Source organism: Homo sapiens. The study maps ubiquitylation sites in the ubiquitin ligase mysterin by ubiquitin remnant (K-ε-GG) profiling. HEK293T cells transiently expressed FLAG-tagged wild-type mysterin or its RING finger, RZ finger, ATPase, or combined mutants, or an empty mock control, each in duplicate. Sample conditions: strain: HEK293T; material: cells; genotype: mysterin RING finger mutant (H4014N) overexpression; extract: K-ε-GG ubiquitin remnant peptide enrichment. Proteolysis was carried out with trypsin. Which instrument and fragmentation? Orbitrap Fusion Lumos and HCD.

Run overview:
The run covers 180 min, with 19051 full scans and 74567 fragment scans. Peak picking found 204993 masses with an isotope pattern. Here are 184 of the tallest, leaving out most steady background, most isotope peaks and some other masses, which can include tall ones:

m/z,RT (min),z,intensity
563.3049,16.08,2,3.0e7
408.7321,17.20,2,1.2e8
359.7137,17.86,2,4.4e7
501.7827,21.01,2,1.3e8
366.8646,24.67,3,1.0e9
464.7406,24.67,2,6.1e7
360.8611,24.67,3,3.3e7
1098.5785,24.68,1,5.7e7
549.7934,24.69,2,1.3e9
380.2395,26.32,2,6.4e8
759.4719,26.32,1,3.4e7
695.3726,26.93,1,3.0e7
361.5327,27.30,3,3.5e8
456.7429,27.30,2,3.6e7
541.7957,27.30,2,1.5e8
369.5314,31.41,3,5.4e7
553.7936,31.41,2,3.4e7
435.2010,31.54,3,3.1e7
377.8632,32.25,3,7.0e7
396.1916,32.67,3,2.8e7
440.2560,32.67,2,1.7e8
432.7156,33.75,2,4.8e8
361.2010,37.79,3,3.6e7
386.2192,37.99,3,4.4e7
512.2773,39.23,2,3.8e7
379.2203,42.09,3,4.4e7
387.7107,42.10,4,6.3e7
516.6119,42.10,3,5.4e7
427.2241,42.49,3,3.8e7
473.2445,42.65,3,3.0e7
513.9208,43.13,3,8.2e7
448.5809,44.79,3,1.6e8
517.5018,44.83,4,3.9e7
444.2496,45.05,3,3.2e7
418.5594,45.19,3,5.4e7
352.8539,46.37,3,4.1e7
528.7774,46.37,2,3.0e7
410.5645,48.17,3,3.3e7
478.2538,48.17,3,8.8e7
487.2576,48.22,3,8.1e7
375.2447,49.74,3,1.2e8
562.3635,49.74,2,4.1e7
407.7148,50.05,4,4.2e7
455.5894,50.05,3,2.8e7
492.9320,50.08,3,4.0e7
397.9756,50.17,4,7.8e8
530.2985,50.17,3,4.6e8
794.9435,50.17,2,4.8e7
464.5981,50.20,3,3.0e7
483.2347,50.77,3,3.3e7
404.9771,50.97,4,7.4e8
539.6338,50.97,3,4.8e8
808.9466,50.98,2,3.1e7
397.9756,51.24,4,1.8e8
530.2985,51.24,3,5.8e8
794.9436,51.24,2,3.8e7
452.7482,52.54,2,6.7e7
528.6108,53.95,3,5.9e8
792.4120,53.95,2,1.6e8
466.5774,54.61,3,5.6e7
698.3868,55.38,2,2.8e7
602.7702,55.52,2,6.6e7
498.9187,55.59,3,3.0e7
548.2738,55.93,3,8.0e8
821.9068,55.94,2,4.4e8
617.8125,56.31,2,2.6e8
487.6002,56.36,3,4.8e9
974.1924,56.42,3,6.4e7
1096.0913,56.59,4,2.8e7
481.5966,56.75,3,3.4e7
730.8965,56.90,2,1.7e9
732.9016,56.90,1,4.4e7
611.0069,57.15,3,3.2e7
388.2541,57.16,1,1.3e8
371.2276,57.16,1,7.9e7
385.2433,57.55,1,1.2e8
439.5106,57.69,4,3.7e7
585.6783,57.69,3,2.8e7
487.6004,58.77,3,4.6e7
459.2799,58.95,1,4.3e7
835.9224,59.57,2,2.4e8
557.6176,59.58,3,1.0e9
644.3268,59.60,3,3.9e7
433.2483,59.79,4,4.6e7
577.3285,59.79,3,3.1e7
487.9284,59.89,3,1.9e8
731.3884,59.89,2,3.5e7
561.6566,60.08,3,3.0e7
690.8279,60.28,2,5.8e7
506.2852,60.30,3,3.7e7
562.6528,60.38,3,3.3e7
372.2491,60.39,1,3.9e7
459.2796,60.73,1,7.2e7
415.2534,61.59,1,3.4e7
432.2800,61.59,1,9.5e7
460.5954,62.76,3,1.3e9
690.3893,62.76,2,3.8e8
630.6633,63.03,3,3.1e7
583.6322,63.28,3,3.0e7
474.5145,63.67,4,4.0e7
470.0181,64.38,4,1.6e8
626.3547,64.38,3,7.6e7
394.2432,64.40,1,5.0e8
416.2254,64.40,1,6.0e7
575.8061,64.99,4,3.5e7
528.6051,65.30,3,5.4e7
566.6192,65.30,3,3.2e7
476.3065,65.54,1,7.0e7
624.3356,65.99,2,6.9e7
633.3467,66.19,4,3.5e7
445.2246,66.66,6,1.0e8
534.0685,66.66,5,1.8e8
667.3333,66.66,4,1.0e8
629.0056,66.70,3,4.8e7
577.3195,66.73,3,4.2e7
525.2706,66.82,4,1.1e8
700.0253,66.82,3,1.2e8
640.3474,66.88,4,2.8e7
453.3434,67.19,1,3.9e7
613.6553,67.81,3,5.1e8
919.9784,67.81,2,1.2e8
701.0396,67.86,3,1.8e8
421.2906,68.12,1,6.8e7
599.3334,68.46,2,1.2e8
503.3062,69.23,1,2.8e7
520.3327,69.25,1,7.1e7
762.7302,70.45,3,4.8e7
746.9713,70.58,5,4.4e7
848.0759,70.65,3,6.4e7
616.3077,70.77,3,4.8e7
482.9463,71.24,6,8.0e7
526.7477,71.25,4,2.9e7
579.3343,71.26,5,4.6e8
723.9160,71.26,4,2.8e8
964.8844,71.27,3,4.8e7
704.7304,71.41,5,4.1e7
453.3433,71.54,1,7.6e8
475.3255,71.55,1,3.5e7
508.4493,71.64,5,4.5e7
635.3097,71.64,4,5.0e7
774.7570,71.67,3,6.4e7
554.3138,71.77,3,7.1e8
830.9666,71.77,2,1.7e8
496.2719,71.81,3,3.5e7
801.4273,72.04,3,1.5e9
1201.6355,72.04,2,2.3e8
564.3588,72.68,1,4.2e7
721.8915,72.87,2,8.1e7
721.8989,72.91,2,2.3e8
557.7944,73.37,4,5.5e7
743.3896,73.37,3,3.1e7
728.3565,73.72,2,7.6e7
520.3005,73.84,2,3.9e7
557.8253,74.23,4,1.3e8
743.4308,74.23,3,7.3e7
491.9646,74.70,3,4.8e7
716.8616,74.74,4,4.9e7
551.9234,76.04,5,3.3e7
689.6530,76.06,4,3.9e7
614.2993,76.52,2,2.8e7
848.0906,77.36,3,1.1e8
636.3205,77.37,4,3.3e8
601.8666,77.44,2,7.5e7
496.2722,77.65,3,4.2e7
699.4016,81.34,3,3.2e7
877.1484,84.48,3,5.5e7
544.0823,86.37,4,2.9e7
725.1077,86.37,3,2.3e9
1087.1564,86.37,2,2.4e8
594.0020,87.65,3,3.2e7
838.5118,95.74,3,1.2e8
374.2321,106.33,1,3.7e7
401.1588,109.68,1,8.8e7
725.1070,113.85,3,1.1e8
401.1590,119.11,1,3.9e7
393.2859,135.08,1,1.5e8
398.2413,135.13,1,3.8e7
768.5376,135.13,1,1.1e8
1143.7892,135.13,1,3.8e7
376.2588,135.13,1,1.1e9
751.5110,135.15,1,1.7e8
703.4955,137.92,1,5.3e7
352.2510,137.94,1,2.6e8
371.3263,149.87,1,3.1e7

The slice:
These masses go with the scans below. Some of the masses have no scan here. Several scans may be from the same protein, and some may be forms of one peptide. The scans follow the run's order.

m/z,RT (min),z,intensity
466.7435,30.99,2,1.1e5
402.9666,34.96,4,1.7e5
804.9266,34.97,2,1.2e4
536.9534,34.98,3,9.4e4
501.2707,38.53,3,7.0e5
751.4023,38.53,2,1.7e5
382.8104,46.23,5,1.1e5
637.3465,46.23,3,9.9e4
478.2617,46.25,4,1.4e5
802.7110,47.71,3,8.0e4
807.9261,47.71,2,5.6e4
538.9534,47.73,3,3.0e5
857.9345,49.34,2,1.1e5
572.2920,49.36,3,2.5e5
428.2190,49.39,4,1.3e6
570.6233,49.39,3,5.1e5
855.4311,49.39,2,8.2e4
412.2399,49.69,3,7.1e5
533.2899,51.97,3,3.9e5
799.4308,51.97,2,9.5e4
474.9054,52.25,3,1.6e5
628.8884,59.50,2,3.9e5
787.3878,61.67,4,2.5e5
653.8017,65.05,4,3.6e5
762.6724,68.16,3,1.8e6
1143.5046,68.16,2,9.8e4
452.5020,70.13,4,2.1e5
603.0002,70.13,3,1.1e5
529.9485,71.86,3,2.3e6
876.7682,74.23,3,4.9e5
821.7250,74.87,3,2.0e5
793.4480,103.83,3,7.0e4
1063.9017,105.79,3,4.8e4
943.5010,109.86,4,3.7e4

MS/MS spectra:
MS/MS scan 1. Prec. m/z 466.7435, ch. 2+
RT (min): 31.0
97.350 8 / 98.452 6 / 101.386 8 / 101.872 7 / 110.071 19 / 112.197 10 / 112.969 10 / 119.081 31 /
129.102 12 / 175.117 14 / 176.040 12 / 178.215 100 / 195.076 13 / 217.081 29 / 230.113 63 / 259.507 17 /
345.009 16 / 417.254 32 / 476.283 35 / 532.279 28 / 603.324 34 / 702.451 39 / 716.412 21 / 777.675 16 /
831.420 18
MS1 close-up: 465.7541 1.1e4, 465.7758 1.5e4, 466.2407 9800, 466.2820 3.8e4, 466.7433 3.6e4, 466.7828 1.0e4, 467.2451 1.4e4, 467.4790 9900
Annotation:
175.117 y1 +R
417.254 y2 +K[GG]
532.279 y3 +D
603.324 y4 +A
716.412 y5 +L
831.420 y6 +D
217.081 b2 +TD
Best hit: TDLADK[GG]R - confident, 99%
From: Ras-related protein Rab-6A (RAB6A, P20340) (or a close relative)

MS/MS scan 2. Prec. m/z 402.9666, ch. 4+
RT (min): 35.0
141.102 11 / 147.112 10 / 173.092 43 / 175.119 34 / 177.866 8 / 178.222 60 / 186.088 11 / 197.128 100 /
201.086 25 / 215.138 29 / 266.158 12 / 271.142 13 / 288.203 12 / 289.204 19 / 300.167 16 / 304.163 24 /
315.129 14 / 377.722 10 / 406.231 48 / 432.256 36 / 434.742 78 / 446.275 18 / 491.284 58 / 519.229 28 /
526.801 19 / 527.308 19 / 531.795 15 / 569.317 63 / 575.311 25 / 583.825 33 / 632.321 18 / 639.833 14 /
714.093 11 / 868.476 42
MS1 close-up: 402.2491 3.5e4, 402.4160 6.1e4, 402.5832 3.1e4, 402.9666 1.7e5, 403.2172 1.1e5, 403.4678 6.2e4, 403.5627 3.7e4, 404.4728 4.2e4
Annotation:
175.119 y1 +R
304.163 y2 +E
432.256 y3 +K
569.317 y4 +H
406.231 y5(2+) +K[GG]
868.476 y6 +G
434.742 y6(2+)
491.284 y7(2+) +L
526.801 y8(2+) +A
583.825 y9(2+) +N
575.311 y9-NH3(2+)
639.833 y10-NH3(2+)
215.138 a2
173.092 int(AE-CO)
186.088 int(NA)
201.086 int(AE)
300.167 int(GK[GG])
315.129 int(AEN)
Best hit: EIAENALGK[GG]HKER - confident, 99%
From: Heterogeneous nuclear ribonucleoprotein H3 (HNRNPH3, P31942)

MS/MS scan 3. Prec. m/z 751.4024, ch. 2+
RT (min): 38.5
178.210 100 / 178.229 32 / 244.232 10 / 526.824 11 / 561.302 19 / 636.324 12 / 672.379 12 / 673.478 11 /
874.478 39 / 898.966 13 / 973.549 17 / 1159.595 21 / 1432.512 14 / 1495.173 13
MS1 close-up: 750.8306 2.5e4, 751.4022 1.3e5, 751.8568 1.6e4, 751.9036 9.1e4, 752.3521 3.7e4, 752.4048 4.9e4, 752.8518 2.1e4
Annotation:
561.302 y5
874.478 y7 +AK[GG]
973.549 y8 +V
1159.595 y10 +DA
Best hit: LTQDAVAK[GG]ANQTK - probable, 90%
From: RNA transcription, translation and transport factor protein (RTRAF, Q9Y224)

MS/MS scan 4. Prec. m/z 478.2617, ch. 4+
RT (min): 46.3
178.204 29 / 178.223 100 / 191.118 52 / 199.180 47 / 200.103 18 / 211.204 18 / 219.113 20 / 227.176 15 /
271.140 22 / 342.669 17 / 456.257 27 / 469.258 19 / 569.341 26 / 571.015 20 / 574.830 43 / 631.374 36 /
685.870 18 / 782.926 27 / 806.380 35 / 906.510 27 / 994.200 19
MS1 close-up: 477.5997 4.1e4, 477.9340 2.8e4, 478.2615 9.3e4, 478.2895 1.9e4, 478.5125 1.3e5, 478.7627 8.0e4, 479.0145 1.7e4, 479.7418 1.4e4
Annotation:
456.257 y4
569.341 y5 +L
906.510 y8 +SHI
574.830 y9(2+) +K[GG]
631.374 y10(2+) +L
219.113 b2 +FA
191.118 a2
Best hit: FAQSTNLK[GG]SHILTHAK - probable, 90%
From: Transcriptional repressor protein YY1 (YY1, P25490)

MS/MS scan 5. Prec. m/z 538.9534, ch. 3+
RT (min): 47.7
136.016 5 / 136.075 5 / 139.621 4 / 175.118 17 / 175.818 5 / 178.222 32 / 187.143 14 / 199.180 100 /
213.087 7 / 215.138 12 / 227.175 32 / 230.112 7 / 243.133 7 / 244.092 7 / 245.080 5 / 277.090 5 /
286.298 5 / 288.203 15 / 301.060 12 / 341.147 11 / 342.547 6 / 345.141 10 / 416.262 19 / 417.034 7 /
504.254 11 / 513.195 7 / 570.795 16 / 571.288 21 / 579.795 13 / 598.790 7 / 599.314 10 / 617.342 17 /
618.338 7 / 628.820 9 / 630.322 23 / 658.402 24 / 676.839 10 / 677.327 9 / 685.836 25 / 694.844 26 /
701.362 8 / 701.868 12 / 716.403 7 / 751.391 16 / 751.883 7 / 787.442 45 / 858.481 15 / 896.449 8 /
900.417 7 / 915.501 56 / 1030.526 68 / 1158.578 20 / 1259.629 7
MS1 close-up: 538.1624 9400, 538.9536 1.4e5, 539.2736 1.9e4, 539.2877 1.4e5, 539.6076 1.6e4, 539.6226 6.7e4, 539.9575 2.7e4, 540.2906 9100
Annotation:
175.118 y1 +R
288.203 y2 +L
416.262 y3 +Q
658.402 y4 +K[GG]
787.442 y5 +E
858.481 y6 +A
915.501 y7 +G
1030.526 y8 +D
1158.578 y9 +Q
579.795 y9(2+)
1259.629 y10 +T
630.322 y10(2+)
694.844 y11(2+) +E
751.391 y12(2+) +L
227.175 b2 +LL
570.795 y9-H2O(2+)
571.288 y9-NH3(2+)
685.836 y11-H2O(2+)
199.180 a2
215.138 int(LE-CO)
230.112 int(TQ)
243.133 int(LE)
244.092 int(QD)
345.141 int(TQD)
Best hit: LLETQDGAEK[GG]QLR - confident, 99%
From: Kinetochore protein Spc24 (SPC24, Q8NBT2)

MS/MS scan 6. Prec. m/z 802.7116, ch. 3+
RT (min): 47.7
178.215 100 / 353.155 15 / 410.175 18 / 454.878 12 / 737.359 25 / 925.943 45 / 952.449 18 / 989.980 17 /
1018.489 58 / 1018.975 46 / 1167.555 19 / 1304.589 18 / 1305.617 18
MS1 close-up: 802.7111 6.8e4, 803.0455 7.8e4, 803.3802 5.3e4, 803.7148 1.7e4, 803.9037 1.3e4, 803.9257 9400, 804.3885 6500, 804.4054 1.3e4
Annotation:
737.359 y6
952.449 y8 +SQ
1167.555 y10 +SQ
1304.589 y11 +H
925.943 y17(2+)
989.980 y19(2+) +GA
1018.489 y20(2+) +G
353.155 b6-H2O
410.175 b7-H2O
Best hit: GGAGGAGGAGGGVYLHSQSQPSSQYR - probable, 90%
From: FERM domain-containing protein 4A (FRMD4A, Q9P2Q2)

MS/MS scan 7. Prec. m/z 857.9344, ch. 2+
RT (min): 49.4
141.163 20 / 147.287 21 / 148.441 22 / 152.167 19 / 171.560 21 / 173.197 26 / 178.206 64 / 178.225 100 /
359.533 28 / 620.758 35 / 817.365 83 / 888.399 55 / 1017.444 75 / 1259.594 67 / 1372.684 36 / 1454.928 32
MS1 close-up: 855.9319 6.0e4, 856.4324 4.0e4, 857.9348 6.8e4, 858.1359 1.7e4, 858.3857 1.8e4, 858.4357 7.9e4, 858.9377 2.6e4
Annotation:
817.365 y7
888.399 y8 +A
1017.444 y9 +E
1259.594 y10 +K[GG]
1372.684 y11 +L
Best hit: ALSALK[GG]EAPETGEER - probable, 90%
From: Nucleolar protein 9 (NOP9, Q86U38)

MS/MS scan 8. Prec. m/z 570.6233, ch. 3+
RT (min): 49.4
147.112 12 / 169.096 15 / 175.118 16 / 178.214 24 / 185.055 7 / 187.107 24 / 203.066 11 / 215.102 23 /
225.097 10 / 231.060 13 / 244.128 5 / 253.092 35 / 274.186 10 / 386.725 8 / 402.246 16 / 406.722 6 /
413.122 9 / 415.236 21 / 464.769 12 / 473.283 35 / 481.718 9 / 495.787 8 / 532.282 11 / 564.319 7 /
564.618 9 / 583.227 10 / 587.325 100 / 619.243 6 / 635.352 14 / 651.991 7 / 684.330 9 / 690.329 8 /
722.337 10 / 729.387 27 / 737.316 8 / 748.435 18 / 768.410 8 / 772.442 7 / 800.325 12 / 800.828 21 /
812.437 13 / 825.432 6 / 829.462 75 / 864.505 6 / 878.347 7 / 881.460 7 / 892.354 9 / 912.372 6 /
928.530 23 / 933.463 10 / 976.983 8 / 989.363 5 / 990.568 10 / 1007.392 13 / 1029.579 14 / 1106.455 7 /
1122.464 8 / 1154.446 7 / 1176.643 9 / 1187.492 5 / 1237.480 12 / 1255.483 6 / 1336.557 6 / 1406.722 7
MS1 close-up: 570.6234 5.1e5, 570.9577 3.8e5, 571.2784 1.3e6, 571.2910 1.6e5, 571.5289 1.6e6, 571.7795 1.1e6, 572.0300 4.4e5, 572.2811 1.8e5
Annotation:
147.112 y1 +K
635.352 y5
748.435 y6 +L
990.568 y7 +K[GG]
495.787 y7(2+)
564.319 y8(2+) +H
729.387 y11(2+) +C[Carbamidomethyl]VA
532.282 y12(3+) +H
253.092 b2 +DH
413.122 b3 +C[Carbamidomethyl]
583.227 b5 +VA
481.718 b7(2+) +HK[GG]
225.097 a2
564.618 precursor-H2O(3+)
Best hit: DHC[Carbamidomethyl]VAHK[GG]LFNNLK - confident, 99%
From: Cytochrome b-c1 complex subunit 6, mitochondrial (UQCRH, P07919) (or a close relative)

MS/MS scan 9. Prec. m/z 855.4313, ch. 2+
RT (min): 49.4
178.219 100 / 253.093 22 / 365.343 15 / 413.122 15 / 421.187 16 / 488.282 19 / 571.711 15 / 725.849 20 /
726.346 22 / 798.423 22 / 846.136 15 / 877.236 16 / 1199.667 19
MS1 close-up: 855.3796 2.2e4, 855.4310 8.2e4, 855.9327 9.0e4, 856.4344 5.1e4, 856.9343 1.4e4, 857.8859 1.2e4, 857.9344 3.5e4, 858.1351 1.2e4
Annotation:
488.282 y4
253.093 b2 +DH
413.122 b3 +C[Carbamidomethyl]
725.849 b11(2+)
726.346 b11(2+) iso1
Best hit: DHC[Carbamidomethyl]VAHK[GG]LFNNLK - probable, 90%
From: Cytochrome b-c1 complex subunit 6, mitochondrial (UQCRH, P07919) (or a close relative)

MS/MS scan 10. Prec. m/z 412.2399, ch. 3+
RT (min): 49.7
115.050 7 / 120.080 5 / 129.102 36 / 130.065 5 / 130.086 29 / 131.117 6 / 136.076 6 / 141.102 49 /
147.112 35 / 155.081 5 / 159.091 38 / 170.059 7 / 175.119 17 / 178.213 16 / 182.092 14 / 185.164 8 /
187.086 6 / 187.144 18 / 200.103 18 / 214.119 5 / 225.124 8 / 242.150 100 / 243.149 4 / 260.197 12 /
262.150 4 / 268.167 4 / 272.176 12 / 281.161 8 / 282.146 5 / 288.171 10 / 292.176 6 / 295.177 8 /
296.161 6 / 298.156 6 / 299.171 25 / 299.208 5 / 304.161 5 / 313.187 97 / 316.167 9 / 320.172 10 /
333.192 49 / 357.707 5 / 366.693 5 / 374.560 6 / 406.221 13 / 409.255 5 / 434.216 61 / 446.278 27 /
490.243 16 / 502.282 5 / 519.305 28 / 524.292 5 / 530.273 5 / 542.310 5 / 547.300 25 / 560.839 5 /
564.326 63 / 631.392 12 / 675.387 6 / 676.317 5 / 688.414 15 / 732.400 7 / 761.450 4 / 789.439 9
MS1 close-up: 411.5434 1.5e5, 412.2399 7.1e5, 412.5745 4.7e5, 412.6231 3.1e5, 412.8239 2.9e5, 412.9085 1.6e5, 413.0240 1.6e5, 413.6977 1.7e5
Annotation:
147.112 y1 +K
333.192 y2 +W
446.278 y3 +L
688.414 y4 +K[GG]
320.172 b2 +RY
434.216 b3 +N
547.300 b4 +I
789.439 b5 +K[GG]
129.102 y1-H2O
130.086 y1-NH3
316.167 y2-NH3
530.273 b4-NH3
292.176 a2
406.221 a3
519.305 a4
542.310 int(K[GG]LW)
136.076 Imm-Y
159.091 Imm-W
Best hit: RYNIK[GG]LWK - confident, 99%
From: Serine/threonine-protein phosphatase PP1-alpha catalytic subunit (PPP1CA, P62136) (or a close relative)

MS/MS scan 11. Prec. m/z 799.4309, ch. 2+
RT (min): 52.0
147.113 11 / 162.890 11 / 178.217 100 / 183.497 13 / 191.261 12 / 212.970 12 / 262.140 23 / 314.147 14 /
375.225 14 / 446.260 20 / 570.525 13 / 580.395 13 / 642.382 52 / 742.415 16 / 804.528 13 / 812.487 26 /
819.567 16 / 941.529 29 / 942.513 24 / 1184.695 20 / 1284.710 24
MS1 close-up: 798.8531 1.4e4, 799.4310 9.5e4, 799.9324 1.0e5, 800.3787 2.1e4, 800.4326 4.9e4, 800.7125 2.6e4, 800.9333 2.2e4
Annotation:
147.113 y1 +K
262.140 y2 +D
375.225 y3 +L
446.260 y4 +A
642.382 y6 +PV
812.487 y8 +GL
941.529 y9 +E
1284.710 y11 +TK[GG]
314.147 b3 +ANQ
Best hit: ANQTK[GG]EGLPVALDK - confident, 99%
From: RNA transcription, translation and transport factor protein (RTRAF, Q9Y224)

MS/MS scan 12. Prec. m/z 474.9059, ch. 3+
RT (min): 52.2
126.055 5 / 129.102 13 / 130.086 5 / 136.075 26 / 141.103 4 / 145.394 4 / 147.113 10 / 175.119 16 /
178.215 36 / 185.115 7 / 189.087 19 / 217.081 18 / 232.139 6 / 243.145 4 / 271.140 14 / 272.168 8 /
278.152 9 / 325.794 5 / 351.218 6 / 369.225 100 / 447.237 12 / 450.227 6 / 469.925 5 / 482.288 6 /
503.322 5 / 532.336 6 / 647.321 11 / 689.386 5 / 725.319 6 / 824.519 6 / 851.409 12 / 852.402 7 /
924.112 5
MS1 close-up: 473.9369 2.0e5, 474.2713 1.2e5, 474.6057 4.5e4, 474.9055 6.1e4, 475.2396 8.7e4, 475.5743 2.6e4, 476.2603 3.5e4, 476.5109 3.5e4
Annotation:
175.119 y1 +R
272.168 y2 +P
369.225 y3 +P
185.115 y3(2+)
647.321 y5 +YD
851.409 y7 +GF
217.081 b2 +SE
189.087 a2
447.237 int(K[GG]GF)
136.075 Imm-Y
Best hit: SEIK[GG]GFYDPPR - confident, 99%
From: Heterogeneous nuclear ribonucleoprotein H3 (HNRNPH3, P31942)

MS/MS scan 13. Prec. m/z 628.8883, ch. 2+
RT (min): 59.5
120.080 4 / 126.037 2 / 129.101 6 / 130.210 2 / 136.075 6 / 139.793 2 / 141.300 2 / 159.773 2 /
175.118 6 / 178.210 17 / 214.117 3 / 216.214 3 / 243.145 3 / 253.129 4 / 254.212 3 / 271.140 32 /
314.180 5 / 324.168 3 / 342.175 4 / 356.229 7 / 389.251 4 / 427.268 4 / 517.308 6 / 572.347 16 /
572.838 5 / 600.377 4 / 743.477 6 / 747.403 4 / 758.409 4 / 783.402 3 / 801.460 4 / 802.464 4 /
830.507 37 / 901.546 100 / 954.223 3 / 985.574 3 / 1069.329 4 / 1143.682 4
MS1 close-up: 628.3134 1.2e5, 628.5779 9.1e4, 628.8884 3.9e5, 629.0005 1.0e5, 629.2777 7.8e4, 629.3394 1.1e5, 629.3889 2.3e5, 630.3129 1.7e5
Annotation:
175.118 y1 +R
389.251 y3 +LT
517.308 y4 +Q
743.477 y6 +LL
830.507 y7 +S
901.546 y8 +A
1143.682 y9 +K[GG]
572.347 y9(2+)
356.229 b2 +LK[GG]
427.268 b3 +A
314.180 int(K[GG]A)
Best hit: LK[GG]ASLLQLTR - confident, 99%
From: Kinetochore protein Spc24 (SPC24, Q8NBT2)

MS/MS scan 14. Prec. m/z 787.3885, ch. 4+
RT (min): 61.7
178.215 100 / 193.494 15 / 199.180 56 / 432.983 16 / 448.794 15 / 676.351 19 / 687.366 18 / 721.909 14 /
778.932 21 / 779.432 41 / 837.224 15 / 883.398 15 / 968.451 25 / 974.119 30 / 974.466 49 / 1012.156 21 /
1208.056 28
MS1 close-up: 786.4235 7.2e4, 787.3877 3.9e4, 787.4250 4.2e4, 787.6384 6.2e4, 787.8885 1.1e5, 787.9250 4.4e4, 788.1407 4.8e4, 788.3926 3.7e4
Annotation: no assignments
Best hit: not identified

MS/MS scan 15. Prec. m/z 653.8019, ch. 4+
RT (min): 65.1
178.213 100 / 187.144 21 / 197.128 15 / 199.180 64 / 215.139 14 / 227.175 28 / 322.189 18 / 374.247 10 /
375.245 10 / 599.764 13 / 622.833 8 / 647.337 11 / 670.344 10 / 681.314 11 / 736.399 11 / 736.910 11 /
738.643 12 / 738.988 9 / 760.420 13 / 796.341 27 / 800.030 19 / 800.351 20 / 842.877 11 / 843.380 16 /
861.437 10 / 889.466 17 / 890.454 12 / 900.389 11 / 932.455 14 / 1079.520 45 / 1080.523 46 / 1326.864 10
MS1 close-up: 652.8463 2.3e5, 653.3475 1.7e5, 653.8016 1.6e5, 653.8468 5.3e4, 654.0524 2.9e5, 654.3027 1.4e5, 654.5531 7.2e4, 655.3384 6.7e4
Annotation:
322.189 y2 +FR
681.314 y5 +ETE
796.341 y6 +D
599.764 y8(2+) +C[Carbamidomethyl]K[GG]
842.877 y13(2+)
738.643 y17(3+)
800.030 y19(3+) +AL
215.139 b2 +LT
197.128 b2-H2O
1079.520 b10-NH3
187.144 a2
843.380 y13(2+) iso1
1080.523 b10-NH3 iso1
Best hit: LTALDYHNPAGFNC[Carbamidomethyl]K[GG]DETEFR - probable, 90%
From: RNA transcription, translation and transport factor protein (RTRAF, Q9Y224)

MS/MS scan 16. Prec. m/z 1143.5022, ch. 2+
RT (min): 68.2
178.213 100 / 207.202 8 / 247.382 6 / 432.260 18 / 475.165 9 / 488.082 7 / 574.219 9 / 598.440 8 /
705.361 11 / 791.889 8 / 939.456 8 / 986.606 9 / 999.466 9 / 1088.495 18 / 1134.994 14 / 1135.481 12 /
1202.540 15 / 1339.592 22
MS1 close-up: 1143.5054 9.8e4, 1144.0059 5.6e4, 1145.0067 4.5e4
Annotation:
432.260 y4
1088.495 y11
1202.540 y12 +N
1339.592 y13 +H
999.466 y17(2+)
475.165 b3 +[Acetyl]-MDW
1134.994 precursor-NH3(2+)
Best hit: [Acetyl]-MDWVMK[GG]HNGPNDASDGTVR - probable, 90%
From: Heterogeneous nuclear ribonucleoprotein H3 (HNRNPH3, P31942)

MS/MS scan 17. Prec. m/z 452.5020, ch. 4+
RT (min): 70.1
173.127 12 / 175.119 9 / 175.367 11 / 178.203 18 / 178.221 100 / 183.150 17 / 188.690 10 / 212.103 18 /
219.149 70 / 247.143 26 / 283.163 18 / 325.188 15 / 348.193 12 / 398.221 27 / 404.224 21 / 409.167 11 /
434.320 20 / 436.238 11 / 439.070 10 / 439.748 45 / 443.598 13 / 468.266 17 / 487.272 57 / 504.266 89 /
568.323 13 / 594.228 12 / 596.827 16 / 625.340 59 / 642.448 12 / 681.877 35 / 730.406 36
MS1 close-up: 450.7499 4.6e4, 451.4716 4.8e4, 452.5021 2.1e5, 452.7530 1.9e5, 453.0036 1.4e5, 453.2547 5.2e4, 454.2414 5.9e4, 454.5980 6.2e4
Annotation:
175.119 y1 +R
283.163 y4(2+) +AYR
404.224 y6(2+) +LE
439.748 y7(2+) +A
504.266 y8(2+) +E
625.340 y9(2+) +K[GG]
681.877 y10(2+) +L
730.406 y11(2+) +P
487.272 y11(3+)
247.143 b2 +FV
348.193 b3 +T
219.149 a2
Best hit: FVTPLK[GG]EALEAYRR - confident, 99%
From: DNA polymerase epsilon subunit 3 (POLE3, Q9NRF9)

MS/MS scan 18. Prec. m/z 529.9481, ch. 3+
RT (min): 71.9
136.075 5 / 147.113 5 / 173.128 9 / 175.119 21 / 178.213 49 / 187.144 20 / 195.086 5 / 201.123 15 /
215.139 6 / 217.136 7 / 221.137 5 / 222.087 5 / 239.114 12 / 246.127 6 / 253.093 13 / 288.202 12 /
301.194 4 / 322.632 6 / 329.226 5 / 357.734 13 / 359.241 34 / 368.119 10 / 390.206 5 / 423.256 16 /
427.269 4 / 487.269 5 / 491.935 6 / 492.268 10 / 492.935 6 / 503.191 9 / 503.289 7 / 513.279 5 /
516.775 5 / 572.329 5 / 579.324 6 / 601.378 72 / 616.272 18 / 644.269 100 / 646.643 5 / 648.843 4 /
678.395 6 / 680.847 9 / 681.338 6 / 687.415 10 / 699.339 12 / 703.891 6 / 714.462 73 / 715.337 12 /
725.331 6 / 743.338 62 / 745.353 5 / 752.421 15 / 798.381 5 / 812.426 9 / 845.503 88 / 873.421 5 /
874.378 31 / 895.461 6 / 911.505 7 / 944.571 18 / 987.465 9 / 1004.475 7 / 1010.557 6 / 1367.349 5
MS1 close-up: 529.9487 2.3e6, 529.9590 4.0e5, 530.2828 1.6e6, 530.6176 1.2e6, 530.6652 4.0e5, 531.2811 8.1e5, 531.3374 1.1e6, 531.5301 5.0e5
Annotation:
175.119 y1 +R
288.202 y2 +I
359.241 y3 +A
601.378 y4 +K[GG]
301.194 y4(2+)
714.462 y5 +L
357.734 y5(2+)
845.503 y6 +M
423.256 y6(2+)
944.571 y7 +V
253.093 b2 +HD
368.119 b3 +D
644.269 b5 +YL
743.338 b6 +V
874.378 b7 +M
987.465 b8 +L
725.331 b6-H2O
616.272 a5
715.337 a6
427.269 int(LK[GG]A)
487.269 int(MLK[GG])
136.075 Imm-Y
Best hit: HDDYLVMLK[GG]AIR - confident, 99%
From: RNA transcription, translation and transport factor protein (RTRAF, Q9Y224)

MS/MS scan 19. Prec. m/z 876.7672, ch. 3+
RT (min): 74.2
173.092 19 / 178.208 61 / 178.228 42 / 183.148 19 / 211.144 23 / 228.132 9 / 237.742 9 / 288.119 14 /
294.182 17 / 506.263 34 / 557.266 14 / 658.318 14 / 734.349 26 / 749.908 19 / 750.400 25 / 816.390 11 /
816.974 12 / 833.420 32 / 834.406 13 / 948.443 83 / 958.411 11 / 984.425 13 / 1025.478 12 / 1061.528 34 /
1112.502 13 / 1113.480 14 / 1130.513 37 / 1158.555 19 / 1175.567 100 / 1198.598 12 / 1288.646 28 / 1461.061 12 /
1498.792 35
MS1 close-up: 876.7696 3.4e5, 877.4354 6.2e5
Annotation:
294.182 y2 +FK
506.263 y4 +PD
734.349 y6 +NN
833.420 y7 +V
948.443 y8 +D
1061.528 y9 +L
1175.567 y10 +N
1288.646 y11 +I
1498.792 y13 +PL
749.908 y13(2+)
173.092 b2 +TA
288.119 b3 +D
816.390 b7
1130.513 b10 +NAE
1158.555 y10-NH3
1112.502 b10-H2O
1113.480 b10-NH3
183.148 int(PL-CO)
211.144 int(PL)
557.266 int(K[GG]NAE)
Best hit: TADNATK[GG]NAEPLINLDVNNPDFK - confident, 99%
From: RNA transcription, translation and transport factor protein (RTRAF, Q9Y224)

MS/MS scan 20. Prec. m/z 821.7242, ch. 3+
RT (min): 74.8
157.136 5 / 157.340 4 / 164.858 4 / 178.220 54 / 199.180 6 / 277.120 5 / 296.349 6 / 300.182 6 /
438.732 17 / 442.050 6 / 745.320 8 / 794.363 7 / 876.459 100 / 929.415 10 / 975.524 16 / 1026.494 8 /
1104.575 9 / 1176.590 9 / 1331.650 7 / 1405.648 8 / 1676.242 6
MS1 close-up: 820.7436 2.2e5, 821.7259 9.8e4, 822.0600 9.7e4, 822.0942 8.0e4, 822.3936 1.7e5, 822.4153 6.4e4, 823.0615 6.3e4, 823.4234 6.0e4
Annotation:
876.459 y7
438.732 y7(2+)
975.524 y8 +V
1104.575 y9 +E
929.415 b7
794.363 b13(2+)
277.120 int(FE)
Best hit: TPAQEC[Carbamidomethyl]K[GG]PADFEVPETFLNR - possible, 60%
From: Nucleolar protein 9 (NOP9, Q86U38), if the peptide is right

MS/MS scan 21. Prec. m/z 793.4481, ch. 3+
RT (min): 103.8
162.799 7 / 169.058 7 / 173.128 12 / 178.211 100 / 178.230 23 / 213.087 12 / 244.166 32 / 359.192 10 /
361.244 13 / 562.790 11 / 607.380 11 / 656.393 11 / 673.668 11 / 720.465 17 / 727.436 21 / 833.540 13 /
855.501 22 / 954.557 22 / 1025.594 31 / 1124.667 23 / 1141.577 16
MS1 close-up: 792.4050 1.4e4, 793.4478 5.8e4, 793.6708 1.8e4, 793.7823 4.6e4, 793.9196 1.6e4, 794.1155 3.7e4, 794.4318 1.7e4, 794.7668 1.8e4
Annotation:
244.166 y2 +PK
359.192 y3 +D
656.393 y6 +IIA
727.436 y7 +A
855.501 y8 +Q
954.557 y9 +V
1025.594 y10 +A
1124.667 y11 +V
1141.577 b9
562.790 b9-NH3(2+)
213.087 int(DP)
Best hit: ELQTK[GG]INEAIVAVQAIIADPK - probable, 90%
From: RNA transcription, translation and transport factor protein (RTRAF, Q9Y224)

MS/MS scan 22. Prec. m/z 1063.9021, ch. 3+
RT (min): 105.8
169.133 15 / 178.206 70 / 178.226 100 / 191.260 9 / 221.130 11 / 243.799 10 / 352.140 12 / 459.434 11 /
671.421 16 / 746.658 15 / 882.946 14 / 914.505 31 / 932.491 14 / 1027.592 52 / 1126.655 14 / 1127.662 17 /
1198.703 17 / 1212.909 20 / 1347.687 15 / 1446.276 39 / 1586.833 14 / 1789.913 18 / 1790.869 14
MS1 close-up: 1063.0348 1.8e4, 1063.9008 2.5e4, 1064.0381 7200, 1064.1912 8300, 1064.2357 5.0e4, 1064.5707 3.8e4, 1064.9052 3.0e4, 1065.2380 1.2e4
Annotation:
671.421 y6
914.505 y8 +NE
1027.592 y9 +L
1126.655 y10 +V
1789.913 y17
1127.662 y10 iso1
Best hit: EGLPVALDK[GG]HILGFDTGDAVLNEAAQILR - possible, 60%
From: RNA transcription, translation and transport factor protein (RTRAF, Q9Y224), if the peptide is right

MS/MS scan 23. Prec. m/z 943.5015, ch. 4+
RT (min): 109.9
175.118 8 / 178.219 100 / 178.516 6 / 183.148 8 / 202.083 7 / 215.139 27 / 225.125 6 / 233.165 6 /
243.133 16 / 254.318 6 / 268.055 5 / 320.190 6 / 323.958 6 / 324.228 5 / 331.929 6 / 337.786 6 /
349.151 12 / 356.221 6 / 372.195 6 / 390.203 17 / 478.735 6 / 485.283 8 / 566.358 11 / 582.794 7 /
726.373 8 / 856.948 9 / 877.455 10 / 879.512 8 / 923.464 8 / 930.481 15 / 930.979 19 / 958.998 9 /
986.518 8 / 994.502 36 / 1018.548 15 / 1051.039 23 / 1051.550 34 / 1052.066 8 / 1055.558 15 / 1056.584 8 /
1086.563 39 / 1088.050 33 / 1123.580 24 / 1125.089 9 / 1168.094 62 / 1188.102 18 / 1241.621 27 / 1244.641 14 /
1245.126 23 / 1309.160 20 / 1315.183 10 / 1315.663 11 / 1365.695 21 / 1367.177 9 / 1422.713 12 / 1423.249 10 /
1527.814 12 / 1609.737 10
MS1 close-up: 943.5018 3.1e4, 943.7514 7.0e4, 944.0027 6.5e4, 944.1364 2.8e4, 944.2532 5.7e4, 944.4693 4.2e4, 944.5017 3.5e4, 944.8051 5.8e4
Annotation:
175.118 y1 +R
582.794 y9(2+)
1609.737 y13
1088.050 y17(2+)
1123.580 y18(2+) +A
1188.102 y19(2+) +E
1244.641 y20(2+) +L
1309.160 y21(2+) +E
1365.695 y22(2+) +L
1018.548 y25(3+) +PIL
243.133 b2 +EI
390.203 b3 +F
225.125 b2-H2O
372.195 b3-H2O
485.283 b4-H2O
215.139 a2
324.228 int(PIL)
349.151 int(GQY)
356.221 int(LLE)
566.358 int(PILLE)
Best hit: EIFLSQPILLELEAPLK[GG]IC[Carbamidomethyl]GDIHGQYYDLLR - probable, 90%
From: Serine/threonine-protein phosphatase PP1-alpha catalytic subunit (PPP1CA, P62136) (or a close relative)

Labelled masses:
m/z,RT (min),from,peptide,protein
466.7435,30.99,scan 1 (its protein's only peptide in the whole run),TDLADK[GG]R,RAB6A (or a close relative) (rests on one peptide)
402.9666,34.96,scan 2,EIAENALGK[GG]HKER,HNRNPH3
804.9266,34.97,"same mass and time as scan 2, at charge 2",EIAENALGK[GG]HKER,HNRNPH3
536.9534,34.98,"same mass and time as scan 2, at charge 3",EIAENALGK[GG]HKER,HNRNPH3
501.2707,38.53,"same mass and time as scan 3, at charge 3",LTQDAVAK[GG]ANQTK,RTRAF
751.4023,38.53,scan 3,LTQDAVAK[GG]ANQTK,RTRAF
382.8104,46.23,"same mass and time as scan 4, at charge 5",FAQSTNLK[GG]SHILTHAK,YY1
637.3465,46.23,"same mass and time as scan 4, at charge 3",FAQSTNLK[GG]SHILTHAK,YY1
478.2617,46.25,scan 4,FAQSTNLK[GG]SHILTHAK,YY1
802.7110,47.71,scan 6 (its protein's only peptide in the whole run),GGAGGAGGAGGGVYLHSQSQPSSQYR,FRMD4A (rests on one peptide)
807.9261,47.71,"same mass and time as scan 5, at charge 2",LLETQDGAEK[GG]QLR,SPC24
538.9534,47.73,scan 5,LLETQDGAEK[GG]QLR,SPC24
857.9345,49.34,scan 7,ALSALK[GG]EAPETGEER,NOP9
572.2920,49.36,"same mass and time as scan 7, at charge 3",ALSALK[GG]EAPETGEER,NOP9
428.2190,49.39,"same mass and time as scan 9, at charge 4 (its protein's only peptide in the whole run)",DHC[Carbamidomethyl]VAHK[GG]LFNNLK,UQCRH (or a close relative) (rests on one peptide)
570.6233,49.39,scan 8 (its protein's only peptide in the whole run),DHC[Carbamidomethyl]VAHK[GG]LFNNLK,UQCRH (or a close relative) (rests on one peptide)
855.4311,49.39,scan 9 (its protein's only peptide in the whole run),DHC[Carbamidomethyl]VAHK[GG]LFNNLK,UQCRH (or a close relative) (rests on one peptide)
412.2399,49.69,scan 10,RYNIK[GG]LWK,PPP1CA (or a close relative)
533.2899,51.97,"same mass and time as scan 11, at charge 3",ANQTK[GG]EGLPVALDK,RTRAF
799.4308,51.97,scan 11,ANQTK[GG]EGLPVALDK,RTRAF
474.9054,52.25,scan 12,SEIK[GG]GFYDPPR,HNRNPH3
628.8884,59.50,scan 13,LK[GG]ASLLQLTR,SPC24
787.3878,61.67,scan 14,unassigned,-
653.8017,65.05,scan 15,LTALDYHNPAGFNC[Carbamidomethyl]K[GG]DETEFR,RTRAF
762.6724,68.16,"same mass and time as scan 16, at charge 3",[Acetyl]-MDWVMK[GG]HNGPNDASDGTVR,HNRNPH3
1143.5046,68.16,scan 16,[Acetyl]-MDWVMK[GG]HNGPNDASDGTVR,HNRNPH3
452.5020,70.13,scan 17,FVTPLK[GG]EALEAYRR,POLE3
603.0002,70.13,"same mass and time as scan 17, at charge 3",FVTPLK[GG]EALEAYRR,POLE3
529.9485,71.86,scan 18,HDDYLVMLK[GG]AIR,RTRAF
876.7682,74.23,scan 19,TADNATK[GG]NAEPLINLDVNNPDFK,RTRAF
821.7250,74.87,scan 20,TPAQEC[Carbamidomethyl]K[GG]PADFEVPETFLNR (uncertain),"NOP9, if the peptide is right"
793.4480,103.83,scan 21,ELQTK[GG]INEAIVAVQAIIADPK,RTRAF
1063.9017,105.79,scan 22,EGLPVALDK[GG]HILGFDTGDAVLNEAAQILR (uncertain),"RTRAF, if the peptide is right"
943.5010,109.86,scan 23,EIFLSQPILLELEAPLK[GG]IC[Carbamidomethyl]GDIHGQYYDLLR,PPP1CA (or a close relative)

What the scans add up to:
- Scans 2, 12 and 16: 3 peptides of Heterogeneous nuclear ribonucleoprotein H3 (HNRNPH3, P31942). These scans cover residues 1-19, 68-80 and 94-104 of its 346 residues.
- Scans 3, 11, 15, 18, 19 and 21: 6 peptides of RNA transcription, translation and transport factor protein (RTRAF, Q9Y224). These scans cover residues 6-26, 109-131, 146-157, 164-185 and 214-234 of its 244 residues. Scan 22 may belong here too.
- Scans 5 and 13: 2 peptides of Kinetochore protein Spc24 (SPC24, Q8NBT2). These scans cover residues 41-53 and 97-106 of its 197 residues.
- Scans 10 and 23: 2 peptides of Serine/threonine-protein phosphatase PP1-alpha catalytic subunit (PPP1CA, P62136). These scans cover residues 44-74 and 143-150 of its 330 residues. Each could also come from a close relative.